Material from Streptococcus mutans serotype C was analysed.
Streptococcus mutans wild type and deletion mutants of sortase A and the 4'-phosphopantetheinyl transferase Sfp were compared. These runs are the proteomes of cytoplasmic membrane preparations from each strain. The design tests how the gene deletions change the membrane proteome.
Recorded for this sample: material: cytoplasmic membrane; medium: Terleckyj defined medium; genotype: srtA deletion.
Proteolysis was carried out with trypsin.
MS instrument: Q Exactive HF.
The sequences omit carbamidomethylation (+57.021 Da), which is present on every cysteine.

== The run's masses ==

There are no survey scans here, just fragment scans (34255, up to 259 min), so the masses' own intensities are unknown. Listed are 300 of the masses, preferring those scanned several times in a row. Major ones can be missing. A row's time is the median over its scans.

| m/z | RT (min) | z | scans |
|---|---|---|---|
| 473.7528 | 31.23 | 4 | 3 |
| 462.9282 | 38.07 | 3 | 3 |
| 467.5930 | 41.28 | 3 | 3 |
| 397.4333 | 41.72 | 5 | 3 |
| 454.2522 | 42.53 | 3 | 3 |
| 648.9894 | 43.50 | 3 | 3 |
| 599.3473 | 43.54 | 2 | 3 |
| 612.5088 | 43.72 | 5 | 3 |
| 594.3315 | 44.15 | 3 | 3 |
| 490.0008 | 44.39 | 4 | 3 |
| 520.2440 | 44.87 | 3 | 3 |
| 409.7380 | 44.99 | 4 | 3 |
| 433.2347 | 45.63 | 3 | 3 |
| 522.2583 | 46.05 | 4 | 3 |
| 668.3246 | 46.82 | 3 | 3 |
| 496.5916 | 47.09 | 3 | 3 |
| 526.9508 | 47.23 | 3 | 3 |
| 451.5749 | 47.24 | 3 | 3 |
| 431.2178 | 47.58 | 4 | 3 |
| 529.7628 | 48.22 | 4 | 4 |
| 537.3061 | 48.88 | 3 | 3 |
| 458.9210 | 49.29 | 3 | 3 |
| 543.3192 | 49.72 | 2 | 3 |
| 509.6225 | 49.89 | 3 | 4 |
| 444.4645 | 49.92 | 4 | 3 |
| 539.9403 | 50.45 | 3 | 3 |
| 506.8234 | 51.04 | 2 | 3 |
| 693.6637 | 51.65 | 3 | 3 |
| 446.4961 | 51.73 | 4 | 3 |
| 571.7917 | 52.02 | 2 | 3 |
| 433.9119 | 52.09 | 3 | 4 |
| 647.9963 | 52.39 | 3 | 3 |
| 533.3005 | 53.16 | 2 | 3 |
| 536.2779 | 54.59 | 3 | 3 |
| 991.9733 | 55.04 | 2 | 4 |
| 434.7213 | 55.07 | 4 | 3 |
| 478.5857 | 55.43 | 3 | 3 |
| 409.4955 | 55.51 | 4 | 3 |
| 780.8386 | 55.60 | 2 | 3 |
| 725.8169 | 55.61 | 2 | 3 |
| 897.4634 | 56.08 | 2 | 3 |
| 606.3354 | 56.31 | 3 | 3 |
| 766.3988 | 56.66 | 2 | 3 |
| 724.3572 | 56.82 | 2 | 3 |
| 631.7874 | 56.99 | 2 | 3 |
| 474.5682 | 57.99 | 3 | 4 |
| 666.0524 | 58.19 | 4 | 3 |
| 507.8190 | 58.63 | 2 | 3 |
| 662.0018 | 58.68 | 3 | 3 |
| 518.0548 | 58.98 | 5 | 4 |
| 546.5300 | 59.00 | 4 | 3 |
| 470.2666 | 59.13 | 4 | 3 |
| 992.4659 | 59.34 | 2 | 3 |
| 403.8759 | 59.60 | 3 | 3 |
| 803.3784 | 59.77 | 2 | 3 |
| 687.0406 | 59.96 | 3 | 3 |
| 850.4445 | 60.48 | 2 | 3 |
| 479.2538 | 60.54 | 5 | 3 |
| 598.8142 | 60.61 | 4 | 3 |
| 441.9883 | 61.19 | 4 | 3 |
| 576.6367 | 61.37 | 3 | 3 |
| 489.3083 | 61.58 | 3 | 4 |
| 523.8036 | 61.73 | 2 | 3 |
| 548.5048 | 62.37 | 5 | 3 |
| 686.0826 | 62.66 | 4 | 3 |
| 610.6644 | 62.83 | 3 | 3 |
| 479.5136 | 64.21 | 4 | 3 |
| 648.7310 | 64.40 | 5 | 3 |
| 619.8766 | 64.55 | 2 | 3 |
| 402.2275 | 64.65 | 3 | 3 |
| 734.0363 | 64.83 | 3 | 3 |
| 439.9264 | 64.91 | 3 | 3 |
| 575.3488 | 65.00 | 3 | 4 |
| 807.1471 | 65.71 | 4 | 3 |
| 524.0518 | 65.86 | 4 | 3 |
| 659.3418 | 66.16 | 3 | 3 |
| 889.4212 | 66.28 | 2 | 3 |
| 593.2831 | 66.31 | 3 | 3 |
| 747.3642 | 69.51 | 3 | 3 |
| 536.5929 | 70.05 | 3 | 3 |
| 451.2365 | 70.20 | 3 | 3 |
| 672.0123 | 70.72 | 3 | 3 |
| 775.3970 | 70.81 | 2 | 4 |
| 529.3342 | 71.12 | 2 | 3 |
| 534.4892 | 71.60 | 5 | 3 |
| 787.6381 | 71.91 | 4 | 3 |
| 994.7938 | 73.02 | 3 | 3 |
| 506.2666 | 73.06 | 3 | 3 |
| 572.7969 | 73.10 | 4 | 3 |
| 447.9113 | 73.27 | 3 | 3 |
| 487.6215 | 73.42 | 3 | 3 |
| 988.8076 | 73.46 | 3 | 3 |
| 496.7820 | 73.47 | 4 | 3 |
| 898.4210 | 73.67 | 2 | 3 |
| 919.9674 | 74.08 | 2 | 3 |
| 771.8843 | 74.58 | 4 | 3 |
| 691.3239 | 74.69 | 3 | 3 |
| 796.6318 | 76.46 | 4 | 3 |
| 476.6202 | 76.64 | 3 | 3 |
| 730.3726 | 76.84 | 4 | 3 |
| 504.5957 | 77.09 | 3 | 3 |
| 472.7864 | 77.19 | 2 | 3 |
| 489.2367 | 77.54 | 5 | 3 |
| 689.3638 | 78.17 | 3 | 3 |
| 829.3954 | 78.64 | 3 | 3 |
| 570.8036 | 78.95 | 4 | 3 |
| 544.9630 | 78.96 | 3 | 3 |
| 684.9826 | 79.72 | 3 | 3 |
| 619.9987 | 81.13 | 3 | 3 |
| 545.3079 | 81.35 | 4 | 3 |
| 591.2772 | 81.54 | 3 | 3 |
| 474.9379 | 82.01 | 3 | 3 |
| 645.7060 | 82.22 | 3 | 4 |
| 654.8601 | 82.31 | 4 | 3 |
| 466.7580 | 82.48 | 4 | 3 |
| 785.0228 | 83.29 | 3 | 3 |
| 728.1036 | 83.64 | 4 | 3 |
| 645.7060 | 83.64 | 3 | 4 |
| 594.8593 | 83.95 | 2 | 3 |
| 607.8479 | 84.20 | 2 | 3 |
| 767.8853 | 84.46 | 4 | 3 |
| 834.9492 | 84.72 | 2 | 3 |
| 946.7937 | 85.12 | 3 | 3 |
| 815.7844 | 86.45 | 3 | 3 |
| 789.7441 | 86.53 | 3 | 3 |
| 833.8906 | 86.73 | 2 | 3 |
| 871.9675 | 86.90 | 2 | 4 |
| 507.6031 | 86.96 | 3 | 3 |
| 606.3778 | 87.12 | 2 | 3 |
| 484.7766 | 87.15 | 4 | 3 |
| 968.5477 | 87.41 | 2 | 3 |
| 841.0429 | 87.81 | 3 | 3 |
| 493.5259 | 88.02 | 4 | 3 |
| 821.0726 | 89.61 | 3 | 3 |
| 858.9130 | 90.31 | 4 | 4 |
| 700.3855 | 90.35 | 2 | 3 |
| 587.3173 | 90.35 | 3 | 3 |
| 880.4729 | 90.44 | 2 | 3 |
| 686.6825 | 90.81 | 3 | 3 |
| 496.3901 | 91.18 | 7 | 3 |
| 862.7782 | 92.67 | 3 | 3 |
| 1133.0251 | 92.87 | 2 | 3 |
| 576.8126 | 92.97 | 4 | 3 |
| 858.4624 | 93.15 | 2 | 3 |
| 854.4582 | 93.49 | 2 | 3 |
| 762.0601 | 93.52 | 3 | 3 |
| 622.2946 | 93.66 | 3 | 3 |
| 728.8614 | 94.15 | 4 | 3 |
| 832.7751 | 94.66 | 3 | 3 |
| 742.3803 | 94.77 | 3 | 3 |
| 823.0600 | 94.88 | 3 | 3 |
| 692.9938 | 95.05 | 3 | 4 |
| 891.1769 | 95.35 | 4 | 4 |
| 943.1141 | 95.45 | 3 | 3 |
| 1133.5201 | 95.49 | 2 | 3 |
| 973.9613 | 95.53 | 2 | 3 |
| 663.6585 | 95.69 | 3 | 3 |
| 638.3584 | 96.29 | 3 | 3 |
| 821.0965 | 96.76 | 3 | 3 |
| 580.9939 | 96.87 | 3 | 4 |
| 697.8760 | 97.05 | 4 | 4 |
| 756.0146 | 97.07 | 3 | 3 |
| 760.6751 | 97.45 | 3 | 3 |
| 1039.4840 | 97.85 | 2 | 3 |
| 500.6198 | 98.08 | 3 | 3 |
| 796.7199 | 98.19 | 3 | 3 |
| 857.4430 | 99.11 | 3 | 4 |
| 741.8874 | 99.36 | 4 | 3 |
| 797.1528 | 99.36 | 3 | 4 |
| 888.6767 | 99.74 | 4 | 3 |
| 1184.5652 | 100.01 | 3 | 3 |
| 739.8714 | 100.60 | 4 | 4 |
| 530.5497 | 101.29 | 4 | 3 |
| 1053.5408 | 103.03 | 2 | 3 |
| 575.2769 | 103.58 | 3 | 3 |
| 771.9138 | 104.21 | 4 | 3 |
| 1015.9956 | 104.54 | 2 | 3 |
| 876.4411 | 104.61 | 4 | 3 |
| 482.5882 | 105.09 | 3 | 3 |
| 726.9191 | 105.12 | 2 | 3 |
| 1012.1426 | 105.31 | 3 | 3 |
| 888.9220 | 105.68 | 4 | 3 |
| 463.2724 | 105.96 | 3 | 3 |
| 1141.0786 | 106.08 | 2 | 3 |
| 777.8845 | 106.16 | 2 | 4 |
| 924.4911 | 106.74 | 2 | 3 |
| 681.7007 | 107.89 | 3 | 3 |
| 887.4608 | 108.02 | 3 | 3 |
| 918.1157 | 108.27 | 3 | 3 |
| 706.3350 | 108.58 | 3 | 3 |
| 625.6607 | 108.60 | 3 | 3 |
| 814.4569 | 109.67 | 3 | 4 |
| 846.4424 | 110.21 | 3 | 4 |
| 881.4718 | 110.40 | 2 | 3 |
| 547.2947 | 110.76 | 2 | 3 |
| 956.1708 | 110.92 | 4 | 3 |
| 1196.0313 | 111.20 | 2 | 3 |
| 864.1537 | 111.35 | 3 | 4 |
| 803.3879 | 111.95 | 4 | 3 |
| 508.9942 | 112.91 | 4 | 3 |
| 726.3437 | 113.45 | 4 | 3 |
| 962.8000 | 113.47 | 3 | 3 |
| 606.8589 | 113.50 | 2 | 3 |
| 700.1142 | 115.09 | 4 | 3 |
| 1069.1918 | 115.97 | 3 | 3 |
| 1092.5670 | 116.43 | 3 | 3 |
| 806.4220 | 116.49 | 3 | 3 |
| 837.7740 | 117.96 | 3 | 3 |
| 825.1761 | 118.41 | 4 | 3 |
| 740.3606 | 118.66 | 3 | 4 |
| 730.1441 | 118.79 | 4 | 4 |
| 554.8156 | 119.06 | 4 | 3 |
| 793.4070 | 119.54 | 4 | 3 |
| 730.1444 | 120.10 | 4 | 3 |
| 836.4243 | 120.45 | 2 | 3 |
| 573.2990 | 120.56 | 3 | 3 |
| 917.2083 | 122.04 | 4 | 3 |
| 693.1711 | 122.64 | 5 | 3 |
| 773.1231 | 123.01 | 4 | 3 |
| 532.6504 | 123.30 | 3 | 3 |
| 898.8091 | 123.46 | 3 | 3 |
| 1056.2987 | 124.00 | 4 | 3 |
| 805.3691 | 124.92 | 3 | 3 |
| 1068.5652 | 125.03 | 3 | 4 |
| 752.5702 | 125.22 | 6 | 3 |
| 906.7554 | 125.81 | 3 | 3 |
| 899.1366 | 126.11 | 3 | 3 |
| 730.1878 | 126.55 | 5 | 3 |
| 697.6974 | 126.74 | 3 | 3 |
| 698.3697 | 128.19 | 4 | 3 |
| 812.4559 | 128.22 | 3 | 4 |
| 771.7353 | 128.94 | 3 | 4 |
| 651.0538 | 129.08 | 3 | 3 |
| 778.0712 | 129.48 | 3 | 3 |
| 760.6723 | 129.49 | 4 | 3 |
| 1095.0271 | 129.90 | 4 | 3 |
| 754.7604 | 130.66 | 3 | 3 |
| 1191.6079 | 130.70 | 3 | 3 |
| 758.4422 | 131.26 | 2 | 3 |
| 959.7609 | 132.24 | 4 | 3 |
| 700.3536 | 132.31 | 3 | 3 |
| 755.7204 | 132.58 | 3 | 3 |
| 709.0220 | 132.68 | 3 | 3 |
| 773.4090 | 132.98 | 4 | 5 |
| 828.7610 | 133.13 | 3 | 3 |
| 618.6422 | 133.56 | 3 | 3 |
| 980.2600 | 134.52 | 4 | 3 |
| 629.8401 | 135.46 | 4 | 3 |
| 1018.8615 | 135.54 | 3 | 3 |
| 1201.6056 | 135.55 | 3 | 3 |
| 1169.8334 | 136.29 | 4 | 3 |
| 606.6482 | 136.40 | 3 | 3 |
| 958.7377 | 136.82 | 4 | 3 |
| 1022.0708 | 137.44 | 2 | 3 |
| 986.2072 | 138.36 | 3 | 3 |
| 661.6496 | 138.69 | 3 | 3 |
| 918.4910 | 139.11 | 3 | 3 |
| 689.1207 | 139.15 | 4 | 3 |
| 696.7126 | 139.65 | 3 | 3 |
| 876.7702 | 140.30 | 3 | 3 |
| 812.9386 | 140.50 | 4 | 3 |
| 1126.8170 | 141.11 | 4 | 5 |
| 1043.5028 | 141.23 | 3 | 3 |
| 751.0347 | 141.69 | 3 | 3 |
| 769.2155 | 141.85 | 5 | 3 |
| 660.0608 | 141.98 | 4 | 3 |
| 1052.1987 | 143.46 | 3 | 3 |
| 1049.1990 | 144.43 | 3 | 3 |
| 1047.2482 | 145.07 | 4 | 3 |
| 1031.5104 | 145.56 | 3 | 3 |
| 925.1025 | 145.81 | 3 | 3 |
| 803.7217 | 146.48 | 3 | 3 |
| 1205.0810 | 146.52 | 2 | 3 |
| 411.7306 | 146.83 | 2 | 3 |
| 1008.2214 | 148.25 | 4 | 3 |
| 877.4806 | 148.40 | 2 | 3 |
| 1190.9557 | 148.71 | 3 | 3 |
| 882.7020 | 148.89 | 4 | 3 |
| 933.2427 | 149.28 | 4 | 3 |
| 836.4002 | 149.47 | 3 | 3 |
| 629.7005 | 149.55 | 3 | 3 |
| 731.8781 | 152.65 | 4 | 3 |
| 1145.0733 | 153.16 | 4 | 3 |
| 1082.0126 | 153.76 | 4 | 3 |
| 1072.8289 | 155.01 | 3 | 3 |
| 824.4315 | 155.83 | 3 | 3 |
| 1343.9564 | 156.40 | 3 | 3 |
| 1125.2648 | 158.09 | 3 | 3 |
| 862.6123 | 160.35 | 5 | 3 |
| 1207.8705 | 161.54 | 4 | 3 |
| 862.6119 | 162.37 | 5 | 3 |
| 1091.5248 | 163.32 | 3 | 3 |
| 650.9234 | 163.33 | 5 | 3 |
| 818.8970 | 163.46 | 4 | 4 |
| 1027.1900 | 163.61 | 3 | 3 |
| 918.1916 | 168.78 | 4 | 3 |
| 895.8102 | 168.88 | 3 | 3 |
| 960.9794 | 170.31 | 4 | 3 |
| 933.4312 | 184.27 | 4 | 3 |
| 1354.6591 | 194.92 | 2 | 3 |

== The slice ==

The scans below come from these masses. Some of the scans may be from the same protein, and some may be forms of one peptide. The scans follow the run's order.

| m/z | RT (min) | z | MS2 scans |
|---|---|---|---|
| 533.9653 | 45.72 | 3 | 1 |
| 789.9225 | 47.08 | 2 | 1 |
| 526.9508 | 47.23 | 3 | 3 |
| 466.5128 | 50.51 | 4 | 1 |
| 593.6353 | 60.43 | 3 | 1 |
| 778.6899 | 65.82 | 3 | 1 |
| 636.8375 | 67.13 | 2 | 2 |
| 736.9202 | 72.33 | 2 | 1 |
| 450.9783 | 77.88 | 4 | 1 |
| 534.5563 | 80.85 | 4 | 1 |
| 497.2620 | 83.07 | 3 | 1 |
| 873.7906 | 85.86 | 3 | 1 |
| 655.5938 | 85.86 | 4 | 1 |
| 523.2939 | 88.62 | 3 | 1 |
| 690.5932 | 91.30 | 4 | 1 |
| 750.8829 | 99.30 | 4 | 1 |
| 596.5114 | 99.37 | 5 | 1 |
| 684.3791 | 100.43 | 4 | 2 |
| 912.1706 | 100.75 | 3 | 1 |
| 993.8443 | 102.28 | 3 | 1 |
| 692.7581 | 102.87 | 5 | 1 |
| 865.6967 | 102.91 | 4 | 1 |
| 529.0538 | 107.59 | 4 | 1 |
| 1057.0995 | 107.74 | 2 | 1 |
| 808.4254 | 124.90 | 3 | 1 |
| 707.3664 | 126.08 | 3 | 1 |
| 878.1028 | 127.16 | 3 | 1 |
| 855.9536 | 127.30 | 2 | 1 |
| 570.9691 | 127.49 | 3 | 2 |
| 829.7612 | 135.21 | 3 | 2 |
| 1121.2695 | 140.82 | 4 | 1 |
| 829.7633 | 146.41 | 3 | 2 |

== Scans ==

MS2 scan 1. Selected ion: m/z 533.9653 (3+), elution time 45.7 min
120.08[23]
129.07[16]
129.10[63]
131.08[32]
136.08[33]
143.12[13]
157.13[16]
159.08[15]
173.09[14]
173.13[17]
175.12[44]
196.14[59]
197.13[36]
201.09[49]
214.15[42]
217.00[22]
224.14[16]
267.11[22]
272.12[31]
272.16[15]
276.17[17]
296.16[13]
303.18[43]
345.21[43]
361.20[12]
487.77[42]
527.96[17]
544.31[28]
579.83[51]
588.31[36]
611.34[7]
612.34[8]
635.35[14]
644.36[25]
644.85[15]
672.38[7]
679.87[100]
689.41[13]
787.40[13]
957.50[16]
Candidate sequences:
1. QIAEAIGIDSATVRR [99%]
From: Redox-sensing transcriptional repressor Rex (rex, Q8DU91)
Peak assignments: 175.12: y1, 689.41: y6, 345.21: y6++, 487.77: y9++, 544.31: y10++, 579.83: y11++, 644.36: y12++, 679.87: y13++, 672.38: y6-NH3, 787.40: y7-NH3, 957.50: y9-NH3, 635.35: y12-H2O++, 224.14: b2-H2O, 296.16: b3-NH3, 214.15: a2, 527.96: p-H2O+++, 131.08: internal-SA-CO, 159.08: internal-SA, 173.09: internal-AT, 201.09: internal-AE, 272.12: internal-AEA, 272.16: internal-ATV

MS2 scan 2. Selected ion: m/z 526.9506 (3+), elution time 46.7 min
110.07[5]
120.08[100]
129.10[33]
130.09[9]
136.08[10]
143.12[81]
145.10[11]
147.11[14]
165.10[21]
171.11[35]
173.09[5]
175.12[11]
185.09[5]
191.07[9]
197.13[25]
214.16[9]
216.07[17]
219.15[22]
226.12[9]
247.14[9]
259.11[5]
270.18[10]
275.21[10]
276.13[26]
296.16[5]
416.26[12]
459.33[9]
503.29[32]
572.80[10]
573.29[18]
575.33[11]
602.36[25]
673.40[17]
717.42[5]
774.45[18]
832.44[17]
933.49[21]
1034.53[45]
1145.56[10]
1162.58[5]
Candidate sequences:
1. GLVFQTTDEEALKK [99%]
From: Tyrosine--tRNA ligase (tyrS, Q8DS44)
Peak assignments: 147.11: y1, 275.21: y2, 459.33: y4, 717.42: y6, 832.44: y7, 933.49: y8, 1034.53: y9, 1162.58: y10, 171.11: b2, 270.18: b3, 129.10: y1-H2O, 130.09: y1-NH3, 1145.56: y10-NH3, 572.80: y10-H2O++, 573.29: y10-NH3++, 143.12: a2, 219.15: internal-VF-CO, 247.14: internal-VF, 276.13: internal-FQ, 120.08: immonium F

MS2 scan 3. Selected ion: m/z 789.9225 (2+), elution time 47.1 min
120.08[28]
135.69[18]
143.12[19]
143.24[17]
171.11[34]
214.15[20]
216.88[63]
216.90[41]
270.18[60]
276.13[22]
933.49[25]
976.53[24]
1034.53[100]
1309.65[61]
Same neutral mass as scan 2, in a different charge state and at about the same time. Recurring here: that scan's b2, b3, y8 and y9.
Candidate sequences:
1. GLVFQTTDEEALKK [90%]
From: Tyrosine--tRNA ligase (tyrS, Q8DS44)
Peak assignments: 933.49: y8, 1034.53: y9, 1309.65: y11, 171.11: b2, 270.18: b3, 143.12: a2, 276.13: internal-FQ, 120.08: immonium F

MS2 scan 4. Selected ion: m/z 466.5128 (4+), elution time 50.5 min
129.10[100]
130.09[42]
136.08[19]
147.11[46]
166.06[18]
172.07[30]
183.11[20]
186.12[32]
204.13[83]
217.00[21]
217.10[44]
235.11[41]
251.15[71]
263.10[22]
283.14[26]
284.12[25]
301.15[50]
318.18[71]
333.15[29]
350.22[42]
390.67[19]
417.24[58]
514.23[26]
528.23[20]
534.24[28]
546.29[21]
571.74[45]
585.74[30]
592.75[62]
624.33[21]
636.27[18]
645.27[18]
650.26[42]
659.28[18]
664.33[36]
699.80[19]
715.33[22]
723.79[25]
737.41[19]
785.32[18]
Candidate sequences:
1. IHVPFKNHIIPDAYAK [90%]
From: YbhB/YbcL family Raf kinase inhibitor-like protein (IGS65_002220, A0AAX1K4E0)
Peak assignments: 147.11: y1, 664.33: y6, 251.15: b2, 350.22: b3, 129.10: y1-H2O, 130.09: y1-NH3, 136.08: immonium Y

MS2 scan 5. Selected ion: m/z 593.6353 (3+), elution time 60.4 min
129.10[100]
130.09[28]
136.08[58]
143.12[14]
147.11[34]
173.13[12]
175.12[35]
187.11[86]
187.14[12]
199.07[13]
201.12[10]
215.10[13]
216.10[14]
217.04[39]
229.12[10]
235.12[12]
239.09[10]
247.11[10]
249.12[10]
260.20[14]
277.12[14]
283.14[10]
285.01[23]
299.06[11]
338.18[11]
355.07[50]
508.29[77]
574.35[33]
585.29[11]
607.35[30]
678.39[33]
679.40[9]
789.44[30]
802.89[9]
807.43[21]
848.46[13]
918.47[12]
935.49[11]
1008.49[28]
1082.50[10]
Candidate sequences:
1. SQQQLFEESQGASVLK [90%]
From: Extracellular solute-binding protein (IGS65_008825, A0AAX1K1Z1)
Peak assignments: 147.11: y1, 260.20: y2, 574.35: y6, 789.44: y8, 216.10: b2, 585.29: b5, 129.10: y1-H2O, 130.09: y1-NH3, 199.07: b2-NH3
Probably co-isolated: DVEGVNNNGAEAVGLYR (3+, m/z 592.96): 175.12: y1, 215.10: b2, 338.18: y2, 508.29: y4, 607.35: y5, 678.39: y6, 807.43: y7, 935.49: y9

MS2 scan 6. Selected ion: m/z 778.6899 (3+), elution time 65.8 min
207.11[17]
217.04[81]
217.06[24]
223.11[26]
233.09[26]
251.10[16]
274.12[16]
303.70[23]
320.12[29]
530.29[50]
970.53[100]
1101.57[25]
Candidate sequences:
1. YSSFSWSCVEMPSQKPNTAK [60%]
From: Extracellular solute-binding protein (IGS65_008825, A0AAX1K1Z1), if the peptide is right
Peak assignments: 530.29: y5, 970.53: y9, 1101.57: y10, 251.10: b2, 233.09: b2-H2O, 320.12: b3-H2O, 223.11: a2, 274.12: internal-SW

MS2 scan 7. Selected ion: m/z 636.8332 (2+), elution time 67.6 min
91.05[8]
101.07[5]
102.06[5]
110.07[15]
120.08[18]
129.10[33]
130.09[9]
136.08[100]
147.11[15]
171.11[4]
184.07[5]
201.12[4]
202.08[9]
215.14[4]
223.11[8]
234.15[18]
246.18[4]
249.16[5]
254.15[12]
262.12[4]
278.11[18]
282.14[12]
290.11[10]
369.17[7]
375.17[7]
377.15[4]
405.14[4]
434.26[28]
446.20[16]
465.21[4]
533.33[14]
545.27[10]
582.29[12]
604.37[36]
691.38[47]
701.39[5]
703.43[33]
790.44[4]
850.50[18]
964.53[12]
Candidate sequences:
1. [Gln->pyro-Glu]-QGLSNVPNYAVK [95%]
From: Tyrosine--tRNA ligase (tyrS, Q8DS44)
Peak assignments: 147.11: y1, 246.18: y2, 691.38: y6, 790.44: y7, 282.14: b3, 369.17: b4, 582.29: b6, 129.10: y1-H2O, 130.09: y1-NH3, 465.21: b5-H2O, 254.15: a3, 375.17: internal-PNY, 446.20: internal-PNYA, 545.27: internal-PNYAV, 101.07: immonium Q, 136.08: immonium Y
Probably co-isolated: GSYNFVAVSLSK (2+, m/z 636.34): 234.15: y2, 434.26: y4, 533.33: y5, 604.37: y6, 703.43: y7, 850.50: y8

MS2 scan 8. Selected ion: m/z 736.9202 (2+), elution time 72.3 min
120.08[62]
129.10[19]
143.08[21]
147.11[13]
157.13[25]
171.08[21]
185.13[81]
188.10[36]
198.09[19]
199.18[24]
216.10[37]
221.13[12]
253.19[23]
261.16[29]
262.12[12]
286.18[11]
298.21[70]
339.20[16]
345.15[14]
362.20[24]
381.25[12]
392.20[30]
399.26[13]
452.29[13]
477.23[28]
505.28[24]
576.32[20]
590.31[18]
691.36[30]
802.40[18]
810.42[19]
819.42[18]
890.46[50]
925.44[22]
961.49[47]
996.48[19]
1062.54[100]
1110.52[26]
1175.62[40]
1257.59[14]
Candidate sequences:
1. LAIITAAQTLDNTK [99%]
From: Phosphate acetyltransferase (pta, A0AAX1K515)
Peak assignments: 147.11: y1, 362.20: y3, 477.23: y4, 590.31: y5, 691.36: y6, 819.42: y7, 890.46: y8, 961.49: y9, 1062.54: y10, 1175.62: y11, 185.13: b2, 298.21: b3, 129.10: y1-H2O, 802.40: y7-NH3, 157.13: a2, 143.08: internal-AA, 286.18: internal-ITA, 399.26: internal-AIIT
Probably co-isolated: NTFNADSFALMNK (2+, m/z 736.85): 216.10: b2, 261.16: y2, 392.20: y3, 505.28: y4, 576.32: y5, 810.42: y7, 925.44: y8, 996.48: y9, 1110.52: y10, 1257.59: y11

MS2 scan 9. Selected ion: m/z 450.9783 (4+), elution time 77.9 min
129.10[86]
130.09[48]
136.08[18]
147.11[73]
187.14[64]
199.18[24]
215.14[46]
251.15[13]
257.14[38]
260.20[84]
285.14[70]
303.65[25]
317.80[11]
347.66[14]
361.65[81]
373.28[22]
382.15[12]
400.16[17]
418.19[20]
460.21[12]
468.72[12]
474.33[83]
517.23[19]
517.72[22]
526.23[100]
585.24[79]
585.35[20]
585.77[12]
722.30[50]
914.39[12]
Candidate sequences:
1. HFDGQHLTDFETLLK [99%]
From: Dihydroorotase (pyrC, A0AAX1K3H1)
Peak assignments: 147.11: y1, 260.20: y2, 373.28: y3, 187.14: y3++, 474.33: y4, 285.14: b2, 400.16: b3, 585.24: b5, 722.30: b6, 361.65: b6++, 418.19: b7++, 468.72: b8++, 526.23: b9++, 129.10: y1-H2O, 130.09: y1-NH3, 585.35: y5-H2O, 382.15: b3-H2O, 460.21: b8-NH3++, 517.23: b9-H2O++, 517.72: b9-NH3++, 257.14: a2, 215.14: internal-LT, 251.15: internal-HL

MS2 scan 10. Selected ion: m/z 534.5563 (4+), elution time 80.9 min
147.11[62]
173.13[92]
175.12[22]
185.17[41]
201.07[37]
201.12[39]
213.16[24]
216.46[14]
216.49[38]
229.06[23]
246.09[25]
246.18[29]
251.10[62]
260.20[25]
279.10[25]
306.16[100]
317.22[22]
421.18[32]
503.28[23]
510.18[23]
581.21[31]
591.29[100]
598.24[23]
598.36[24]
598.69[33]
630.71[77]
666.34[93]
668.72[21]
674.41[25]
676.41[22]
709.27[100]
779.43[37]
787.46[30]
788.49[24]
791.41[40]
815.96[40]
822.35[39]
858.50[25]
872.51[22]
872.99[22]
Candidate sequences:
1. MNPPLRLEADRLAVIEGLK [60%]
From: Dihydroorotase (pyrC, A0AAX1K3H1), if the peptide is right
Peak assignments: 147.11: y1, 260.20: y2, 317.22: y3, 598.36: y16+++, 630.71: y17+++, 668.72: y18+++, 246.09: b2, 229.06: b2-NH3, 598.69: y16+++ isotope

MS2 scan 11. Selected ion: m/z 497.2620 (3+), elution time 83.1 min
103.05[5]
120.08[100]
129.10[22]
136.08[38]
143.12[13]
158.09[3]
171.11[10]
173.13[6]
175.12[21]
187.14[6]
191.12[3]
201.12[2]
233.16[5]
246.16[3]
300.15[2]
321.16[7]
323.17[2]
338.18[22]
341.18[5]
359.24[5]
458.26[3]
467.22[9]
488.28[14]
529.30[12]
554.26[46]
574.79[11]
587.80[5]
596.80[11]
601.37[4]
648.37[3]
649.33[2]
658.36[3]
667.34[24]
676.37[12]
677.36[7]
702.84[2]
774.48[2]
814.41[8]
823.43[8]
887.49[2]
Candidate sequences:
1. KTDLAFFLSEYR [99%]
From: Tyrosine recombinase XerS (xerS, O69155)
Peak assignments: 175.12: y1, 338.18: y2, 467.22: y3, 554.26: y4, 667.34: y5, 814.41: y6, 458.26: b4, 529.30: b5, 676.37: b6, 823.43: b7, 158.09: y1-NH3, 321.16: y2-NH3, 649.33: y5-H2O, 658.36: b6-H2O, 648.37: a6, 173.13: internal-LS-CO, 201.12: internal-LS, 300.15: internal-DLA, 120.08: immonium F, 136.08: immonium Y

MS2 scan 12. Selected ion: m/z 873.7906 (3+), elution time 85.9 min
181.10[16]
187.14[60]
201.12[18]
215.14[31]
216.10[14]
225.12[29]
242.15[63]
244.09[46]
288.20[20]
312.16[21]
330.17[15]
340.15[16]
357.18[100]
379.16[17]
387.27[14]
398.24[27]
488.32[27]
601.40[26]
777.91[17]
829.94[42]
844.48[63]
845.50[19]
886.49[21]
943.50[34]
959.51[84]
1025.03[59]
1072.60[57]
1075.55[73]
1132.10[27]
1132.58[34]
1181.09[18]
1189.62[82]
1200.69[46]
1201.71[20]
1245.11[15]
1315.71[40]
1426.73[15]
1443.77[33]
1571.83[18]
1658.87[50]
Candidate sequences:
1. IQDLTYNLSQQDKIDNELTVIR [99%]
From: Tyrosine--tRNA ligase (tyrS, Q8DS44)
Peak assignments: 288.20: y2, 387.27: y3, 488.32: y4, 601.40: y5, 844.48: y7, 959.51: y8, 1072.60: y9, 1200.69: y10, 1315.71: y11, 1443.77: y12, 1571.83: y13, 1658.87: y14, 829.94: y14++, 943.50: y16++, 1025.03: y17++, 1075.55: y18++, 1132.10: y19++, 1189.62: y20++, 242.15: b2, 357.18: b3, 777.91: y13-NH3++, 1181.09: y20-NH3++, 225.12: b2-NH3, 340.15: b3-NH3, 187.14: internal-LT-CO, 201.12: internal-LS, 215.14: internal-LT, 216.10: internal-SQ, 244.09: internal-QD, 312.16: internal-DLT-H2O, 330.17: internal-DLT, 379.16: internal-TYN

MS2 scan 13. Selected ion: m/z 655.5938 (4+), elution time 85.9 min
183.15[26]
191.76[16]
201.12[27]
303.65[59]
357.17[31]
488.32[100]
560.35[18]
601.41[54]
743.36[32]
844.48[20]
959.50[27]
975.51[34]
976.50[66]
Same neutral mass as scan 12, in a different charge state and at about the same time. Recurring here: scan 12's b3, y4, y5, y7 and y8.
Candidate sequences:
1. IQDLTYNLSQQDKIDNELTVIR [60%]
From: Tyrosine--tRNA ligase (tyrS, Q8DS44), if the peptide is right
Peak assignments: 488.32: y4, 601.41: y5, 844.48: y7, 959.50: y8, 357.17: b3, 201.12: internal-LS

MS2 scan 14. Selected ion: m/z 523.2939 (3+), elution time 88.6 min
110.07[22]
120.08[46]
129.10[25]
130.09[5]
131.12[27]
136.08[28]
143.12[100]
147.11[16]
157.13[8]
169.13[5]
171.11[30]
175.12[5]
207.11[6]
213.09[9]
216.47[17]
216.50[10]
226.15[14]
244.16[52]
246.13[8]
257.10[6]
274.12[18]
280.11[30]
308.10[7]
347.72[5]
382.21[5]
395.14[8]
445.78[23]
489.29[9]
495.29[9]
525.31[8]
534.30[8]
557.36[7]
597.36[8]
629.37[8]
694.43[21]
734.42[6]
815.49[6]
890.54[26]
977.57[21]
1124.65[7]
Candidate sequences:
1. GILCFSPVHLSLPK [99%]
From: Redox-sensing transcriptional repressor Rex (rex, Q8DU91)
Peak assignments: 147.11: y1, 244.16: y2, 557.36: y5, 694.43: y6, 347.72: y6++, 890.54: y8, 445.78: y8++, 977.57: y9, 489.29: y9++, 1124.65: y10, 171.11: b2, 129.10: y1-H2O, 130.09: y1-NH3, 226.15: y2-H2O, 143.12: a2, 246.13: internal-LC-CO, 274.12: internal-LC, 280.11: internal-CF-CO, 308.10: internal-CF, 395.14: internal-CFS, 534.30: internal-PVHLS, 110.07: immonium H, 120.08: immonium F

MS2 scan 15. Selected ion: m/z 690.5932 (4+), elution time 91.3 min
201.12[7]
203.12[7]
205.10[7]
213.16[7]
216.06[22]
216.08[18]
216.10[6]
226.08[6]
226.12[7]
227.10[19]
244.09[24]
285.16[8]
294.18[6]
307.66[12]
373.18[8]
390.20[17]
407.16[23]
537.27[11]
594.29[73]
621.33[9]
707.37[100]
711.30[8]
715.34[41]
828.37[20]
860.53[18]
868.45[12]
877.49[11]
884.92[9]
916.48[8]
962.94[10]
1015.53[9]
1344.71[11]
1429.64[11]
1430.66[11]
Candidate sequences:
1. KNDTFISLHEEDPELNGILGFNEK [90%]
From: Dihydroorotase (pyrC, A0AAX1K3H1)
Peak assignments: 390.20: y3, 537.27: y4, 594.29: y5, 707.37: y6, 877.49: y8, 1429.64: b12, 715.34: b12++, 828.37: b14++, 884.92: b15++, 373.18: y3-NH3, 226.12: b2-NH3, 201.12: internal-IS, 205.10: internal-GF, 226.08: internal-NE-H2O, 227.10: internal-PE, 244.09: internal-NE, 285.16: internal-LNG

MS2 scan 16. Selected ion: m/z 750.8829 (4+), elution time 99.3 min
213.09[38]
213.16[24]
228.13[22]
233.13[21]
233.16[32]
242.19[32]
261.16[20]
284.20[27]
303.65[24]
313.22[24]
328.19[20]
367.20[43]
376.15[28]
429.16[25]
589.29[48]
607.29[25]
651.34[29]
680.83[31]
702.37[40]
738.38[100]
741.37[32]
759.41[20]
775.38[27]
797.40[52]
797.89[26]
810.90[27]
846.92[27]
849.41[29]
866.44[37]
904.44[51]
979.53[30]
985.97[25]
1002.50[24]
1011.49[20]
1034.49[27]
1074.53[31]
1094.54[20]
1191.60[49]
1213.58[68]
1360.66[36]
Candidate sequences:
1. IKAPESDVAGQANVFIFPDLQSGNIGYK with a sodium ion in place of a proton (+21.982 Da) (unlocalised) [40%]
From: Phosphate acetyltransferase (pta, A0AAX1K515), if the peptide is right
Peak assignments: 367.20: y3, 651.34: y6, 738.38: y7, 866.44: y8, 979.53: y9, 1213.58: y11, 607.29: y11++, 1360.66: y12, 680.83: y12++, 810.90: y14++, 242.19: b2, 313.22: b3, 741.37: b7, 1011.49: b19++, 849.41: y8-NH3, 261.16: b5-H2O++, 1002.50: b19-H2O++, 228.13: internal-NI, 429.16: internal-PESD

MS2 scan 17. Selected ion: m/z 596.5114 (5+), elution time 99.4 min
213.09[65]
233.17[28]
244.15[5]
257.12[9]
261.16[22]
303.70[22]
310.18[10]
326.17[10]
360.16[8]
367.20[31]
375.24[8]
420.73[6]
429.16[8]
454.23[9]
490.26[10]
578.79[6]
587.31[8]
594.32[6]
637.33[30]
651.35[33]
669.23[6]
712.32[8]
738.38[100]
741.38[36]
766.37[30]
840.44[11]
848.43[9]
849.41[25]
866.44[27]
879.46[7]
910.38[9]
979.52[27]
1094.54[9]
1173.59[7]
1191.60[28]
Candidate sequences:
1. IKAPESDVAGQANVFIFPDLQSGNIGYK [90%]
From: Phosphate acetyltransferase (pta, A0AAX1K515)
Peak assignments: 310.18: y2, 367.20: y3, 594.32: y5, 651.35: y6, 326.17: y6++, 738.38: y7, 866.44: y8, 979.52: y9, 490.26: y9++, 1094.54: y10, 1191.60: y11, 741.38: b7, 840.44: b8, 420.73: b8++, 848.43: y8-H2O, 849.41: y8-NH3, 1173.59: y11-H2O, 587.31: y11-H2O++, 261.16: b5-H2O++, 213.09: internal-PD, 257.12: internal-AGQ, 360.16: internal-FPD, 429.16: internal-PESD, 454.23: internal-PDLQ

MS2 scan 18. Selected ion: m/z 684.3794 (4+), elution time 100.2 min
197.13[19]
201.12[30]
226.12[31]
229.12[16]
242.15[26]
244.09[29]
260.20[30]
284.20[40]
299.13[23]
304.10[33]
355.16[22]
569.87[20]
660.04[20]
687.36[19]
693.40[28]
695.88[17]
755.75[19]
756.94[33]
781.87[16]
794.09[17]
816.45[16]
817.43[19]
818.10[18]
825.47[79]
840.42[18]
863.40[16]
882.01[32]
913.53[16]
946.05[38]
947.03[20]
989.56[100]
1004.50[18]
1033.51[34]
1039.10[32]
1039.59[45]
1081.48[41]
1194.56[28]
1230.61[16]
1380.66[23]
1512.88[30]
Candidate sequences:
1. LGLADGMVSGAIHSTADTVRPALQIIK [90%]
From: Phosphate acetyltransferase (pta, A0AAX1K515)
Peak assignments: 260.20: y2, 569.87: y10++, 1512.88: y14, 756.94: y14++, 825.47: y15++, 882.01: y16++, 946.05: y18++, 989.56: y19++, 660.04: y19+++, 1039.10: y20++, 755.75: y22+++, 794.09: y23+++, 284.20: b3, 840.42: b18-H2O++, 201.12: internal-TV, 242.15: internal-LQ, 244.09: internal-ADG, 304.10: internal-DGM, 1039.59: y20++ isotope

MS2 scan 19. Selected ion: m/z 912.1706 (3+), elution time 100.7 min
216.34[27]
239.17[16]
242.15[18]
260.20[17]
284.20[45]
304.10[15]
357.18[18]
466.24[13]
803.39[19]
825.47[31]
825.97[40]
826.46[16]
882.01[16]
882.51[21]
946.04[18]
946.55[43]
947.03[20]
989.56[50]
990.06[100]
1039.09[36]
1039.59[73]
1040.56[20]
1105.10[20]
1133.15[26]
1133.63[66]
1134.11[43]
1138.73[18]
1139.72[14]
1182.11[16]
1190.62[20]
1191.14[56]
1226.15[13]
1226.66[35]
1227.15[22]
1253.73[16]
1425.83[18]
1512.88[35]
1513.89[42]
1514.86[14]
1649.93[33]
The same neutral mass as scan 18, at another charge. Shared peaks include scan 18's b3, y2, y14, y15++, y16++, y18++, y19++ and y20++.
Candidate sequences:
1. LGLADGMVSGAIHSTADTVRPALQIIK [90%]
From: Phosphate acetyltransferase (pta, A0AAX1K515)
Peak assignments: 260.20: y2, 1138.73: y10, 1425.83: y13, 1512.88: y14, 1649.93: y15, 825.47: y15++, 882.01: y16++, 946.04: y18++, 989.56: y19++, 1039.09: y20++, 1190.62: y23++, 1226.15: y24++, 284.20: b3, 1182.11: y23-NH3++, 242.15: internal-GLA, 304.10: internal-DGM, 357.18: internal-GLAD, 825.97: y15++ isotope, 882.51: y16++ isotope, 990.06: y19++ isotope, 1039.59: y20++ isotope, 1513.89: y14 isotope

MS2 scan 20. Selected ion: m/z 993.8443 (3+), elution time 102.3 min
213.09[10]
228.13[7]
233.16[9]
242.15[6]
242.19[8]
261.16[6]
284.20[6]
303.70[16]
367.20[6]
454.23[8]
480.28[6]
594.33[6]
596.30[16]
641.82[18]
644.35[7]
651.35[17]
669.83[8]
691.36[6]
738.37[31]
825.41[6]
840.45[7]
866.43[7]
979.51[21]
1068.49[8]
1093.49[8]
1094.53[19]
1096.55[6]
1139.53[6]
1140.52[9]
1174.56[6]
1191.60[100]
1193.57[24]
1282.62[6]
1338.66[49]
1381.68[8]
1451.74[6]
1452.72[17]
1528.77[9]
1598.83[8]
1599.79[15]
Against scan 17, the neutral mass is about 0.99 Da heavier. Shared peaks include scan 17's y3, y5, y6, y7, y8, y9, y10 and y11.
Candidate sequences:
1. IKAPESDVAGQAN[Deamidated]VFIFPDLQSGNIGYK [85%]
2. IKAPESDVAGQ[Deamidated]ANVFIFPDLQSGNIGYK [10%]
The doubt is over which residue is modified.
From: Phosphate acetyltransferase (pta, A0AAX1K515)
Peak assignments (first sequence): 367.20: y3, 480.28: y4, 594.33: y5, 651.35: y6, 738.37: y7, 866.43: y8, 979.51: y9, 1094.53: y10, 1191.60: y11, 596.30: y11++, 1338.66: y12, 669.83: y12++, 1451.74: y13, 1598.83: y14, 242.19: b2, 840.45: b8, 1096.55: b11, 1282.62: b13, 641.82: b13++, 1381.68: b14, 691.36: b14++, 1528.77: b15, 1174.56: y11-NH3, 261.16: b5-H2O++, 213.09: internal-PD, 228.13: internal-NI, 454.23: internal-PDLQ

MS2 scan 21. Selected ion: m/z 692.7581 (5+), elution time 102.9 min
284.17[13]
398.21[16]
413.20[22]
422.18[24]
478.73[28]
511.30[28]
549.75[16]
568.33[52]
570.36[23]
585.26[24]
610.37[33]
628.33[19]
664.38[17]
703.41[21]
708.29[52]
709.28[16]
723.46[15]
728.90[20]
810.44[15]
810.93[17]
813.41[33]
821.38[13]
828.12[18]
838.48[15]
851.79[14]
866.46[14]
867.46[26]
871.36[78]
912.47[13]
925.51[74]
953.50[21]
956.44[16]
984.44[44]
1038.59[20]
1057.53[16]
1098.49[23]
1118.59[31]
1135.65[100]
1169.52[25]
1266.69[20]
Candidate sequences:
1. YGSREDYLNAVNALKEQEIMPISDIVLNHK [99%]
From: Alpha-amylase (IGS65_000785, A0AAX1K3C9)
Peak assignments: 284.17: y2, 398.21: y3, 511.30: y4, 610.37: y5, 723.46: y6, 838.48: y7, 925.51: y8, 1038.59: y9, 1135.65: y10, 568.33: y10++, 1266.69: y11, 708.29: b6, 871.36: b7, 984.44: b8, 1098.49: b9, 549.75: b9++, 1169.52: b10, 585.26: b10++, 956.44: a8, 413.20: internal-PISD

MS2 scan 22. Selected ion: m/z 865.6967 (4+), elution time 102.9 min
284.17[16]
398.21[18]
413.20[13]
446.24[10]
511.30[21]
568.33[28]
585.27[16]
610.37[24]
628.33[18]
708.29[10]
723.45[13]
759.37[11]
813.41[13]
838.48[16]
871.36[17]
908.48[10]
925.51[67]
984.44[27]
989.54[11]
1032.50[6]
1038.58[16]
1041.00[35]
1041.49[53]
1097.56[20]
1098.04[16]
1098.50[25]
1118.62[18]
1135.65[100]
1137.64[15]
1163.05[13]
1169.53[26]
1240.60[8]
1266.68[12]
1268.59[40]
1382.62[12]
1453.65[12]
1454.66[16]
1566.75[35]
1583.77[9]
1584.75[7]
The same neutral mass as scan 21, in a different charge state and at about the same time. The peaks in common include that scan's y5, y6, y7, y8, y9, y10, y10++ and y11.
Candidate sequences:
1. YGSREDYLNAVNALKEQEIMPISDIVLNHK [99%]
From: Alpha-amylase (IGS65_000785, A0AAX1K3C9)
Peak assignments: 284.17: y2, 398.21: y3, 511.30: y4, 610.37: y5, 723.45: y6, 838.48: y7, 925.51: y8, 1038.58: y9, 1135.65: y10, 568.33: y10++, 1266.68: y11, 708.29: b6, 871.36: b7, 984.44: b8, 1098.50: b9, 1169.53: b10, 585.27: b10++, 1268.59: b11, 1382.62: b12, 1453.65: b13, 1566.75: b14, 1041.00: b18++, 1097.56: b19++, 1163.05: b20++, 908.48: y8-NH3, 1118.62: y10-NH3, 1032.50: b18-NH3++, 413.20: internal-PISD, 1454.66: b13 isotope

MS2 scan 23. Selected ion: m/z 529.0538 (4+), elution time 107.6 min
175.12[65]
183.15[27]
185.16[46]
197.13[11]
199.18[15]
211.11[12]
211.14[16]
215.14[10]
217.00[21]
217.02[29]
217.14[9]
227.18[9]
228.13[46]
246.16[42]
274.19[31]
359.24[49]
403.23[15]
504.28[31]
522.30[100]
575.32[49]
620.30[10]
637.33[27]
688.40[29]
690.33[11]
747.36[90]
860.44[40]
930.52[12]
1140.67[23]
Candidate sequences:
1. LKFEGLIEPIILGDATEVR [99%]
From: Phosphate acetyltransferase (pta, A0AAX1K515)
Peak assignments: 175.12: y1, 274.19: y2, 403.23: y3, 504.28: y4, 690.33: y6, 747.36: y7, 860.44: y8, 575.32: b5, 688.40: b6, 930.52: b8, 1140.67: b10, 183.15: internal-PI-CO, 199.18: internal-LI-CO, 211.14: internal-PI, 227.18: internal-LI

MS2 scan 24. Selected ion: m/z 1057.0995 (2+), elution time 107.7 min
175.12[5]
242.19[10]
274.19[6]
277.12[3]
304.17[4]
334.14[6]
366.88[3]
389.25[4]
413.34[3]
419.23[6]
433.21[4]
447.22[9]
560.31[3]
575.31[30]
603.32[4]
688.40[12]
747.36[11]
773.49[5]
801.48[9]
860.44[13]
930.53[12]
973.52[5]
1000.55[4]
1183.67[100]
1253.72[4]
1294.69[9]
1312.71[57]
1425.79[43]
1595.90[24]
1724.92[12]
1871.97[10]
Same neutral mass as scan 23, in a different charge state and at about the same time. Shared peaks include that scan's b5, b6, b8, y1, y2, y7 and y8.
Candidate sequences:
1. LKFEGLIEPIILGDATEVR [99%]
From: Phosphate acetyltransferase (pta, A0AAX1K515)
Peak assignments: 175.12: y1, 274.19: y2, 747.36: y7, 860.44: y8, 973.52: y9, 1183.67: y11, 1312.71: y12, 1425.79: y13, 1595.90: y15, 1724.92: y16, 1000.55: y18++, 242.19: b2, 389.25: b3, 575.31: b5, 688.40: b6, 801.48: b7, 930.53: b8, 1294.69: y12-H2O, 773.49: a7, 277.12: internal-FE, 334.14: internal-FEG, 447.22: internal-FEGL

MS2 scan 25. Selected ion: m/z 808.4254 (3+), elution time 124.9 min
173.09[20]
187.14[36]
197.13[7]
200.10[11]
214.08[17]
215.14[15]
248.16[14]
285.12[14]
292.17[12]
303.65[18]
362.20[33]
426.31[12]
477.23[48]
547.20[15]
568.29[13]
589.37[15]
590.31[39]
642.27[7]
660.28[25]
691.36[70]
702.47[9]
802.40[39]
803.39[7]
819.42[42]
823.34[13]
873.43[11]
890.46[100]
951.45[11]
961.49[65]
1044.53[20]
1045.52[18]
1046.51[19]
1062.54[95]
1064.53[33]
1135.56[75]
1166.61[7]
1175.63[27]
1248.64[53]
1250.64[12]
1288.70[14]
Relative to scan 8, this peptide measures about 950.43 Da heavier. Shared peaks include that scan's y4, y5, y6, y7, y8, y9, y10 and y11. Shifted by that mass: that scan's b2 to 1135.56 (b11 here), b3 to 1248.64 (b12 here).
Candidate sequences:
1. GSSAEDIYKLAIITAAQTLDNTK [99%]
From: Phosphate acetyltransferase (pta, A0AAX1K515)
Peak assignments: 248.16: y2, 362.20: y3, 477.23: y4, 590.31: y5, 691.36: y6, 819.42: y7, 890.46: y8, 961.49: y9, 1062.54: y10, 1175.63: y11, 1288.70: y12, 547.20: b6, 660.28: b7, 823.34: b8, 951.45: b9, 1064.53: b10, 1135.56: b11, 568.29: b11++, 1248.64: b12, 173.09: y3-NH3++, 802.40: y7-NH3, 873.43: y8-NH3, 1044.53: y10-H2O, 1045.52: y10-NH3, 214.08: b3-H2O, 285.12: b4-H2O, 642.27: b7-H2O, 1046.51: b10-H2O, 187.14: internal-IT-CO, 197.13: internal-IT-H2O, 200.10: internal-AQ, 215.14: internal-IT, 292.17: internal-YK, 426.31: internal-KLAI

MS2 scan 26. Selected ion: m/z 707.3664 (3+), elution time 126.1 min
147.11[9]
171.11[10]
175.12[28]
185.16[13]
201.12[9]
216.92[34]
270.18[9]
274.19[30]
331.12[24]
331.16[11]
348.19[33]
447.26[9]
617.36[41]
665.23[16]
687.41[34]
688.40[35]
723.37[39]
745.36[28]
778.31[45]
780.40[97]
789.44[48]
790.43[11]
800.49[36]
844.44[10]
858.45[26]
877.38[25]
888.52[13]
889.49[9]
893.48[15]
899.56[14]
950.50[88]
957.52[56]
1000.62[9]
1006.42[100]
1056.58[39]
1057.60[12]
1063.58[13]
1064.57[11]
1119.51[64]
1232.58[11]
Candidate sequences:
1. SNDN[Ammonia-loss]HNIVELLVTAGIVNSK [25%]
2. SNDNHN[Ammonia-loss]IVELLVTAGIVNSK [25%]
3. SN[Ammonia-loss]DNHNIVELLVTAGIVNSK [25%]
The doubt is over which residue is modified.
From: Tyrosine--tRNA ligase (tyrS, Q8DS44), if the peptide is right
Peak assignments (first sequence): 147.11: y1, 348.19: y3, 447.26: y4, 617.36: y6, 688.40: y7, 789.44: y8, 888.52: y9, 665.23: b6, 778.31: b7, 877.38: b8, 1006.42: b9, 1119.51: b10, 1232.58: b11, 331.16: y3-NH3, 171.11: internal-GI, 201.12: internal-VT

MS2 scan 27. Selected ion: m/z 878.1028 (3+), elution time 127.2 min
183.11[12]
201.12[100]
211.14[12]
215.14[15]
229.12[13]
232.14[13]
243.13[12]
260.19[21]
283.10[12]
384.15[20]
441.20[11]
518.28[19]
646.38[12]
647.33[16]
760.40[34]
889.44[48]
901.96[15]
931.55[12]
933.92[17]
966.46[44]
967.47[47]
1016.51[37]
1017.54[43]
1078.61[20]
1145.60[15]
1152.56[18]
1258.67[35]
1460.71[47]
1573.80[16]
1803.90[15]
Candidate sequences:
1. SLEGNTVENDLSDIQKEIEEELK [99%]
From: Extracellular solute-binding protein (IGS65_008825, A0AAX1K1Z1)
Peak assignments: 260.19: y2, 518.28: y4, 647.33: y5, 760.40: y6, 889.44: y7, 1017.54: y8, 1145.60: y9, 1258.67: y10, 1460.71: y12, 1573.80: y13, 901.96: y15++, 966.46: y16++, 201.12: b2, 183.11: b2-H2O, 229.12: internal-VE

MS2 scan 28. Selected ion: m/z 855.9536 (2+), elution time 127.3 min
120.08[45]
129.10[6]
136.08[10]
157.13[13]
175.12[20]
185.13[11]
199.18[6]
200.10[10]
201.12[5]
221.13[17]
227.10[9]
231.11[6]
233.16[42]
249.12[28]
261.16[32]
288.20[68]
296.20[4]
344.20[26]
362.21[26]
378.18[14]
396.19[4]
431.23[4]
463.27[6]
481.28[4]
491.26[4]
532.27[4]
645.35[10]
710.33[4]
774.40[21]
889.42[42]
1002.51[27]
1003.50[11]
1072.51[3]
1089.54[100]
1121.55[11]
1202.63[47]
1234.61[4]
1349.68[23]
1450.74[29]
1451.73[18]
Candidate sequences:
1. IFTFLSLDEIEDIR [99%]
From: Tyrosine--tRNA ligase (tyrS, Q8DS44)
Peak assignments: 175.12: y1, 288.20: y2, 532.27: y4, 645.35: y5, 774.40: y6, 889.42: y7, 1002.51: y8, 1089.54: y9, 1202.63: y10, 1349.68: y11, 1450.74: y12, 261.16: b2, 362.21: b3, 1072.51: y9-NH3, 344.20: b3-H2O, 491.26: b4-H2O, 233.16: a2, 201.12: internal-LS, 221.13: internal-FT-CO, 231.11: internal-FT-H2O, 249.12: internal-FT, 378.18: internal-FTF-H2O, 396.19: internal-FTF, 120.08: immonium F

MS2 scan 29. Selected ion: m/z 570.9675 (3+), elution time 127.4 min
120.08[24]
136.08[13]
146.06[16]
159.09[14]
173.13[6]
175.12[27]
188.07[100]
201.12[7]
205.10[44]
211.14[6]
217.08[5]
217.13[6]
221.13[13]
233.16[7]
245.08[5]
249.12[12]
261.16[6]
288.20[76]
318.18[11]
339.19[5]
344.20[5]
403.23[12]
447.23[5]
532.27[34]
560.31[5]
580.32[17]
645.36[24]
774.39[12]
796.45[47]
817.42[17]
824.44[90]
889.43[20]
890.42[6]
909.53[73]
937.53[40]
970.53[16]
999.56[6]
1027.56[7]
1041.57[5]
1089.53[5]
Same neutral mass as scan 28, in a different charge state and at about the same time. Shared peaks include scan 28's b2, y1, y2, y4, y5, y6, y7 and y9.
Candidate sequences:
1. IFTFLSLDEIEDIR [99%]
From: Tyrosine--tRNA ligase (tyrS, Q8DS44)
Peak assignments: 175.12: y1, 288.20: y2, 403.23: y3, 532.27: y4, 645.36: y5, 774.39: y6, 889.43: y7, 1089.53: y9, 261.16: b2, 344.20: b3-H2O, 233.16: a2, 120.08: immonium F

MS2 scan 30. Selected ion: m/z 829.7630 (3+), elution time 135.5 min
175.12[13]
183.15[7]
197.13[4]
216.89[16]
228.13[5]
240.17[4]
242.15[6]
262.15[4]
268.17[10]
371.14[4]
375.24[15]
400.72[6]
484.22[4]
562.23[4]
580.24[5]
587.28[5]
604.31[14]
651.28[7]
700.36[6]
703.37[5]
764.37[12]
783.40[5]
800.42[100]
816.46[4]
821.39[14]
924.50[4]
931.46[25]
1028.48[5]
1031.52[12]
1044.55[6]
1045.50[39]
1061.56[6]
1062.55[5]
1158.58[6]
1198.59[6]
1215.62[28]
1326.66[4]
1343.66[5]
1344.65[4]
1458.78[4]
Candidate sequences:
1. LGM[Oxidation]FDAIGPILQGLNMPVNDLSR [99%]
From: Phosphate acetyltransferase (pta, A0AAX1K515)
Peak assignments: 175.12: y1, 262.15: y2, 375.24: y3, 604.31: y5, 703.37: y6, 800.42: y7, 400.72: y7++, 931.46: y8, 1045.50: y9, 1158.58: y10, 1215.62: y11, 1343.66: y12, 580.24: b5, 651.28: b6, 764.37: b7, 821.39: b8, 1031.52: b10, 587.28: y5-NH3, 783.40: y7-NH3, 1028.48: y9-NH3, 1198.59: y11-NH3, 1326.66: y12-NH3, 562.23: b5-H2O, 700.36: b7-CH4SO, 197.13: internal-PV, 228.13: internal-LN, 242.15: internal-LQ, 268.17: internal-IGP

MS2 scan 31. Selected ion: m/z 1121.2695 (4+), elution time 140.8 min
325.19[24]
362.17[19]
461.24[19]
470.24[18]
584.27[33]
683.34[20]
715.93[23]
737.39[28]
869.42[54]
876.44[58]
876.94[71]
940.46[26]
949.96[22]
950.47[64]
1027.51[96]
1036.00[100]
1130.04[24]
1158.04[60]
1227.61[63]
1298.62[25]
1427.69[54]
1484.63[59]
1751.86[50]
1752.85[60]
Candidate sequences:
1. VFVDYLNNCTEEVILDDQGWGDFPVQEASLSAWVNKDAH via the M+1 peak [65%]
2. VFVDYLNNCTEEVILDDQ[Deamidated]GWGDFPVQEASLSAWVNKDAH [5%]
3. VFVDYLNNCTEEVILDDQGWGDFPVQ[Deamidated]EASLSAWVNKDAH [5%]
From: Alpha-amylase (IGS65_000785, A0AAX1K3C9), if the peptide is right
Peak assignments (first sequence): 470.24: y4, 584.27: y5, 683.34: y6, 869.42: y7, 940.46: y8, 1027.51: y9, 1227.61: y11, 1298.62: y12, 1427.69: y13, 1751.86: y16, 876.44: y16++, 949.96: y17++, 1036.00: y19++, 461.24: b4, 737.39: b6, 1484.63: b12, 362.17: internal-FVD, 876.94: y16++ isotope, 950.47: y17++ isotope, 1752.85: y16 isotope

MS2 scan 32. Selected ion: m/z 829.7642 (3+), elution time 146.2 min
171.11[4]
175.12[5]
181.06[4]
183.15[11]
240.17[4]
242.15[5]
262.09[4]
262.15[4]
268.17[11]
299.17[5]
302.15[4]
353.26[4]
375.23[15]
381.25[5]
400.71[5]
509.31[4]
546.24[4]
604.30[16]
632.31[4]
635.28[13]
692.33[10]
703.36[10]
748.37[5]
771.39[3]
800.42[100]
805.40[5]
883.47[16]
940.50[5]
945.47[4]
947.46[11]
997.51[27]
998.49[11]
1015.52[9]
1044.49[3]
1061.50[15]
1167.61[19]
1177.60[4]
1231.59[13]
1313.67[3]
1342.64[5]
The same precursor as scan 30, but 11 min later. A modification may sit on another residue here, which would move the fragments between the two sites. The peaks in common include scan 30's y1, y2, y3, y5, y6, y7 and y7++.
Candidate sequences:
1. LGMFDAIGPILQGLNM[Oxidation]PVNDLSR [99%]
From: Phosphate acetyltransferase (pta, A0AAX1K515)
Peak assignments: 175.12: y1, 262.15: y2, 375.23: y3, 604.30: y5, 703.36: y6, 800.42: y7, 400.71: y7++, 947.46: y8, 1061.50: y9, 1231.59: y11, 171.11: b2, 302.15: b3, 635.28: b6, 748.37: b7, 805.40: b8, 1015.52: b10, 883.47: y8-CH4SO, 1044.49: y9-NH3, 1167.61: y11-CH4SO, 1342.64: y12-NH3, 546.24: b5-H2O, 997.51: b10-H2O, 242.15: internal-LQ, 262.09: internal-NM[Oxidation], 268.17: internal-IGP, 299.17: internal-LQG, 381.25: internal-IGPI, 509.31: internal-PILQG

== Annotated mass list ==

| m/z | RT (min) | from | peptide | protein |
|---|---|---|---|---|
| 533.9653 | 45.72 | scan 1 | QIAEAIGIDSATVRR | rex |
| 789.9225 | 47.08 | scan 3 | GLVFQTTDEEALKK | tyrS |
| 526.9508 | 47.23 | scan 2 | GLVFQTTDEEALKK | tyrS |
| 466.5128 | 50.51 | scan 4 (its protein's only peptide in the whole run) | IHVPFKNHIIPDAYAK | YbhB/YbcL family Raf kinase inhibitor-like protein (A0AAX1K4E0) (rests on one peptide) |
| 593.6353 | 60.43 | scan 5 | SQQQLFEESQGASVLK | Extracellular solute-binding protein (A0AAX1K1Z1) |
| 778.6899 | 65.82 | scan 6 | YSSFSWSCVEMPSQKPNTAK (uncertain) | Extracellular solute-binding protein (A0AAX1K1Z1), if the peptide is right |
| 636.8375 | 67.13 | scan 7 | [Gln->pyro-Glu]-QGLSNVPNYAVK | tyrS |
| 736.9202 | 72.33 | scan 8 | LAIITAAQTLDNTK | pta |
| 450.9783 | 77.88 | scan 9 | HFDGQHLTDFETLLK | pyrC |
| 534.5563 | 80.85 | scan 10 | MNPPLRLEADRLAVIEGLK (uncertain) | pyrC, if the peptide is right |
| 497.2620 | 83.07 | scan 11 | KTDLAFFLSEYR | xerS |
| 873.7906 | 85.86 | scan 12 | IQDLTYNLSQQDKIDNELTVIR | tyrS |
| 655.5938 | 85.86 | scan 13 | IQDLTYNLSQQDKIDNELTVIR (uncertain) | tyrS, if the peptide is right |
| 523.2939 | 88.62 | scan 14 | GILCFSPVHLSLPK | rex |
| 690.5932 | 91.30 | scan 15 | KNDTFISLHEEDPELNGILGFNEK | pyrC |
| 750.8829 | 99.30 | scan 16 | IKAPESDVAGQANVFIFPDLQSGNIGYK with a sodium ion in place of a proton (+21.982 Da); the site is not settled (only a guess) | pta, if the peptide is right |
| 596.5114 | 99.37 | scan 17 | IKAPESDVAGQANVFIFPDLQSGNIGYK | pta |
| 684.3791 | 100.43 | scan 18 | LGLADGMVSGAIHSTADTVRPALQIIK | pta |
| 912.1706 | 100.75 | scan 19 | LGLADGMVSGAIHSTADTVRPALQIIK | pta |
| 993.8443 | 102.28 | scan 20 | IKAPESDVAGQAN[Deamidated]VFIFPDLQSGNIGYK (site uncertain) | pta |
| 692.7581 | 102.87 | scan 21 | YGSREDYLNAVNALKEQEIMPISDIVLNHK | Alpha-amylase (A0AAX1K3C9) |
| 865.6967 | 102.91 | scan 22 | YGSREDYLNAVNALKEQEIMPISDIVLNHK | Alpha-amylase (A0AAX1K3C9) |
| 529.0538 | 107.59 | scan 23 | LKFEGLIEPIILGDATEVR | pta |
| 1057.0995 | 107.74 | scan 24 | LKFEGLIEPIILGDATEVR | pta |
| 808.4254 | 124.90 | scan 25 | GSSAEDIYKLAIITAAQTLDNTK | pta |
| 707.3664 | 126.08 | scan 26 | SNDN[Ammonia-loss]HNIVELLVTAGIVNSK (only a guess) | tyrS, if the peptide is right |
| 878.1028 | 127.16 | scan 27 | SLEGNTVENDLSDIQKEIEEELK | Extracellular solute-binding protein (A0AAX1K1Z1) |
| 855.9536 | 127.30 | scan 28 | IFTFLSLDEIEDIR | tyrS |
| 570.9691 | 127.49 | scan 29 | IFTFLSLDEIEDIR | tyrS |
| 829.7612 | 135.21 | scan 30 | LGM[Oxidation]FDAIGPILQGLNMPVNDLSR | pta |
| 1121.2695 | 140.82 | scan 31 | VFVDYLNNCTEEVILDDQGWGDFPVQEASLSAWVNKDAH via the M+1 peak (uncertain) | Alpha-amylase (A0AAX1K3C9), if the peptide is right |
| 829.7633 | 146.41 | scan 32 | LGMFDAIGPILQGLNM[Oxidation]PVNDLSR | pta |

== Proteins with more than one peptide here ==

- Scans 1 and 14: 2 peptides of Redox-sensing transcriptional repressor Rex (rex, Q8DU91). These scans cover residues 37-51 and 175-188 of its 213 residues.
- Scans 2, 3, 7, 12, 28 and 29: 4 peptides of Tyrosine--tRNA ligase (tyrS, Q8DS44). These scans cover residues 11-24, 268-281, 336-347 and 386-407 of its 418 residues. Scans 13 and 26 may belong here too.
- Scans 5 and 27: 2 peptides of Extracellular solute-binding protein (IGS65_008825, A0AAX1K1Z1). These scans cover residues 341-356 and 413-435 of its 435 residues. Scan 6 may belong here too.
- Scans 8, 17, 18, 19, 20, 23, 24, 25, 30 and 32: 6 peptides of Phosphate acetyltransferase (pta, A0AAX1K515). These scans cover residues 38-56, 117-143, 254-281 and 286-331 of its 331 residues. Scan 16 may belong here too.
- Scans 9 and 15: 2 peptides of Dihydroorotase (pyrC, A0AAX1K3H1). These scans cover residues 127-141 and 169-192 of its 422 residues. Scan 10 may belong here too.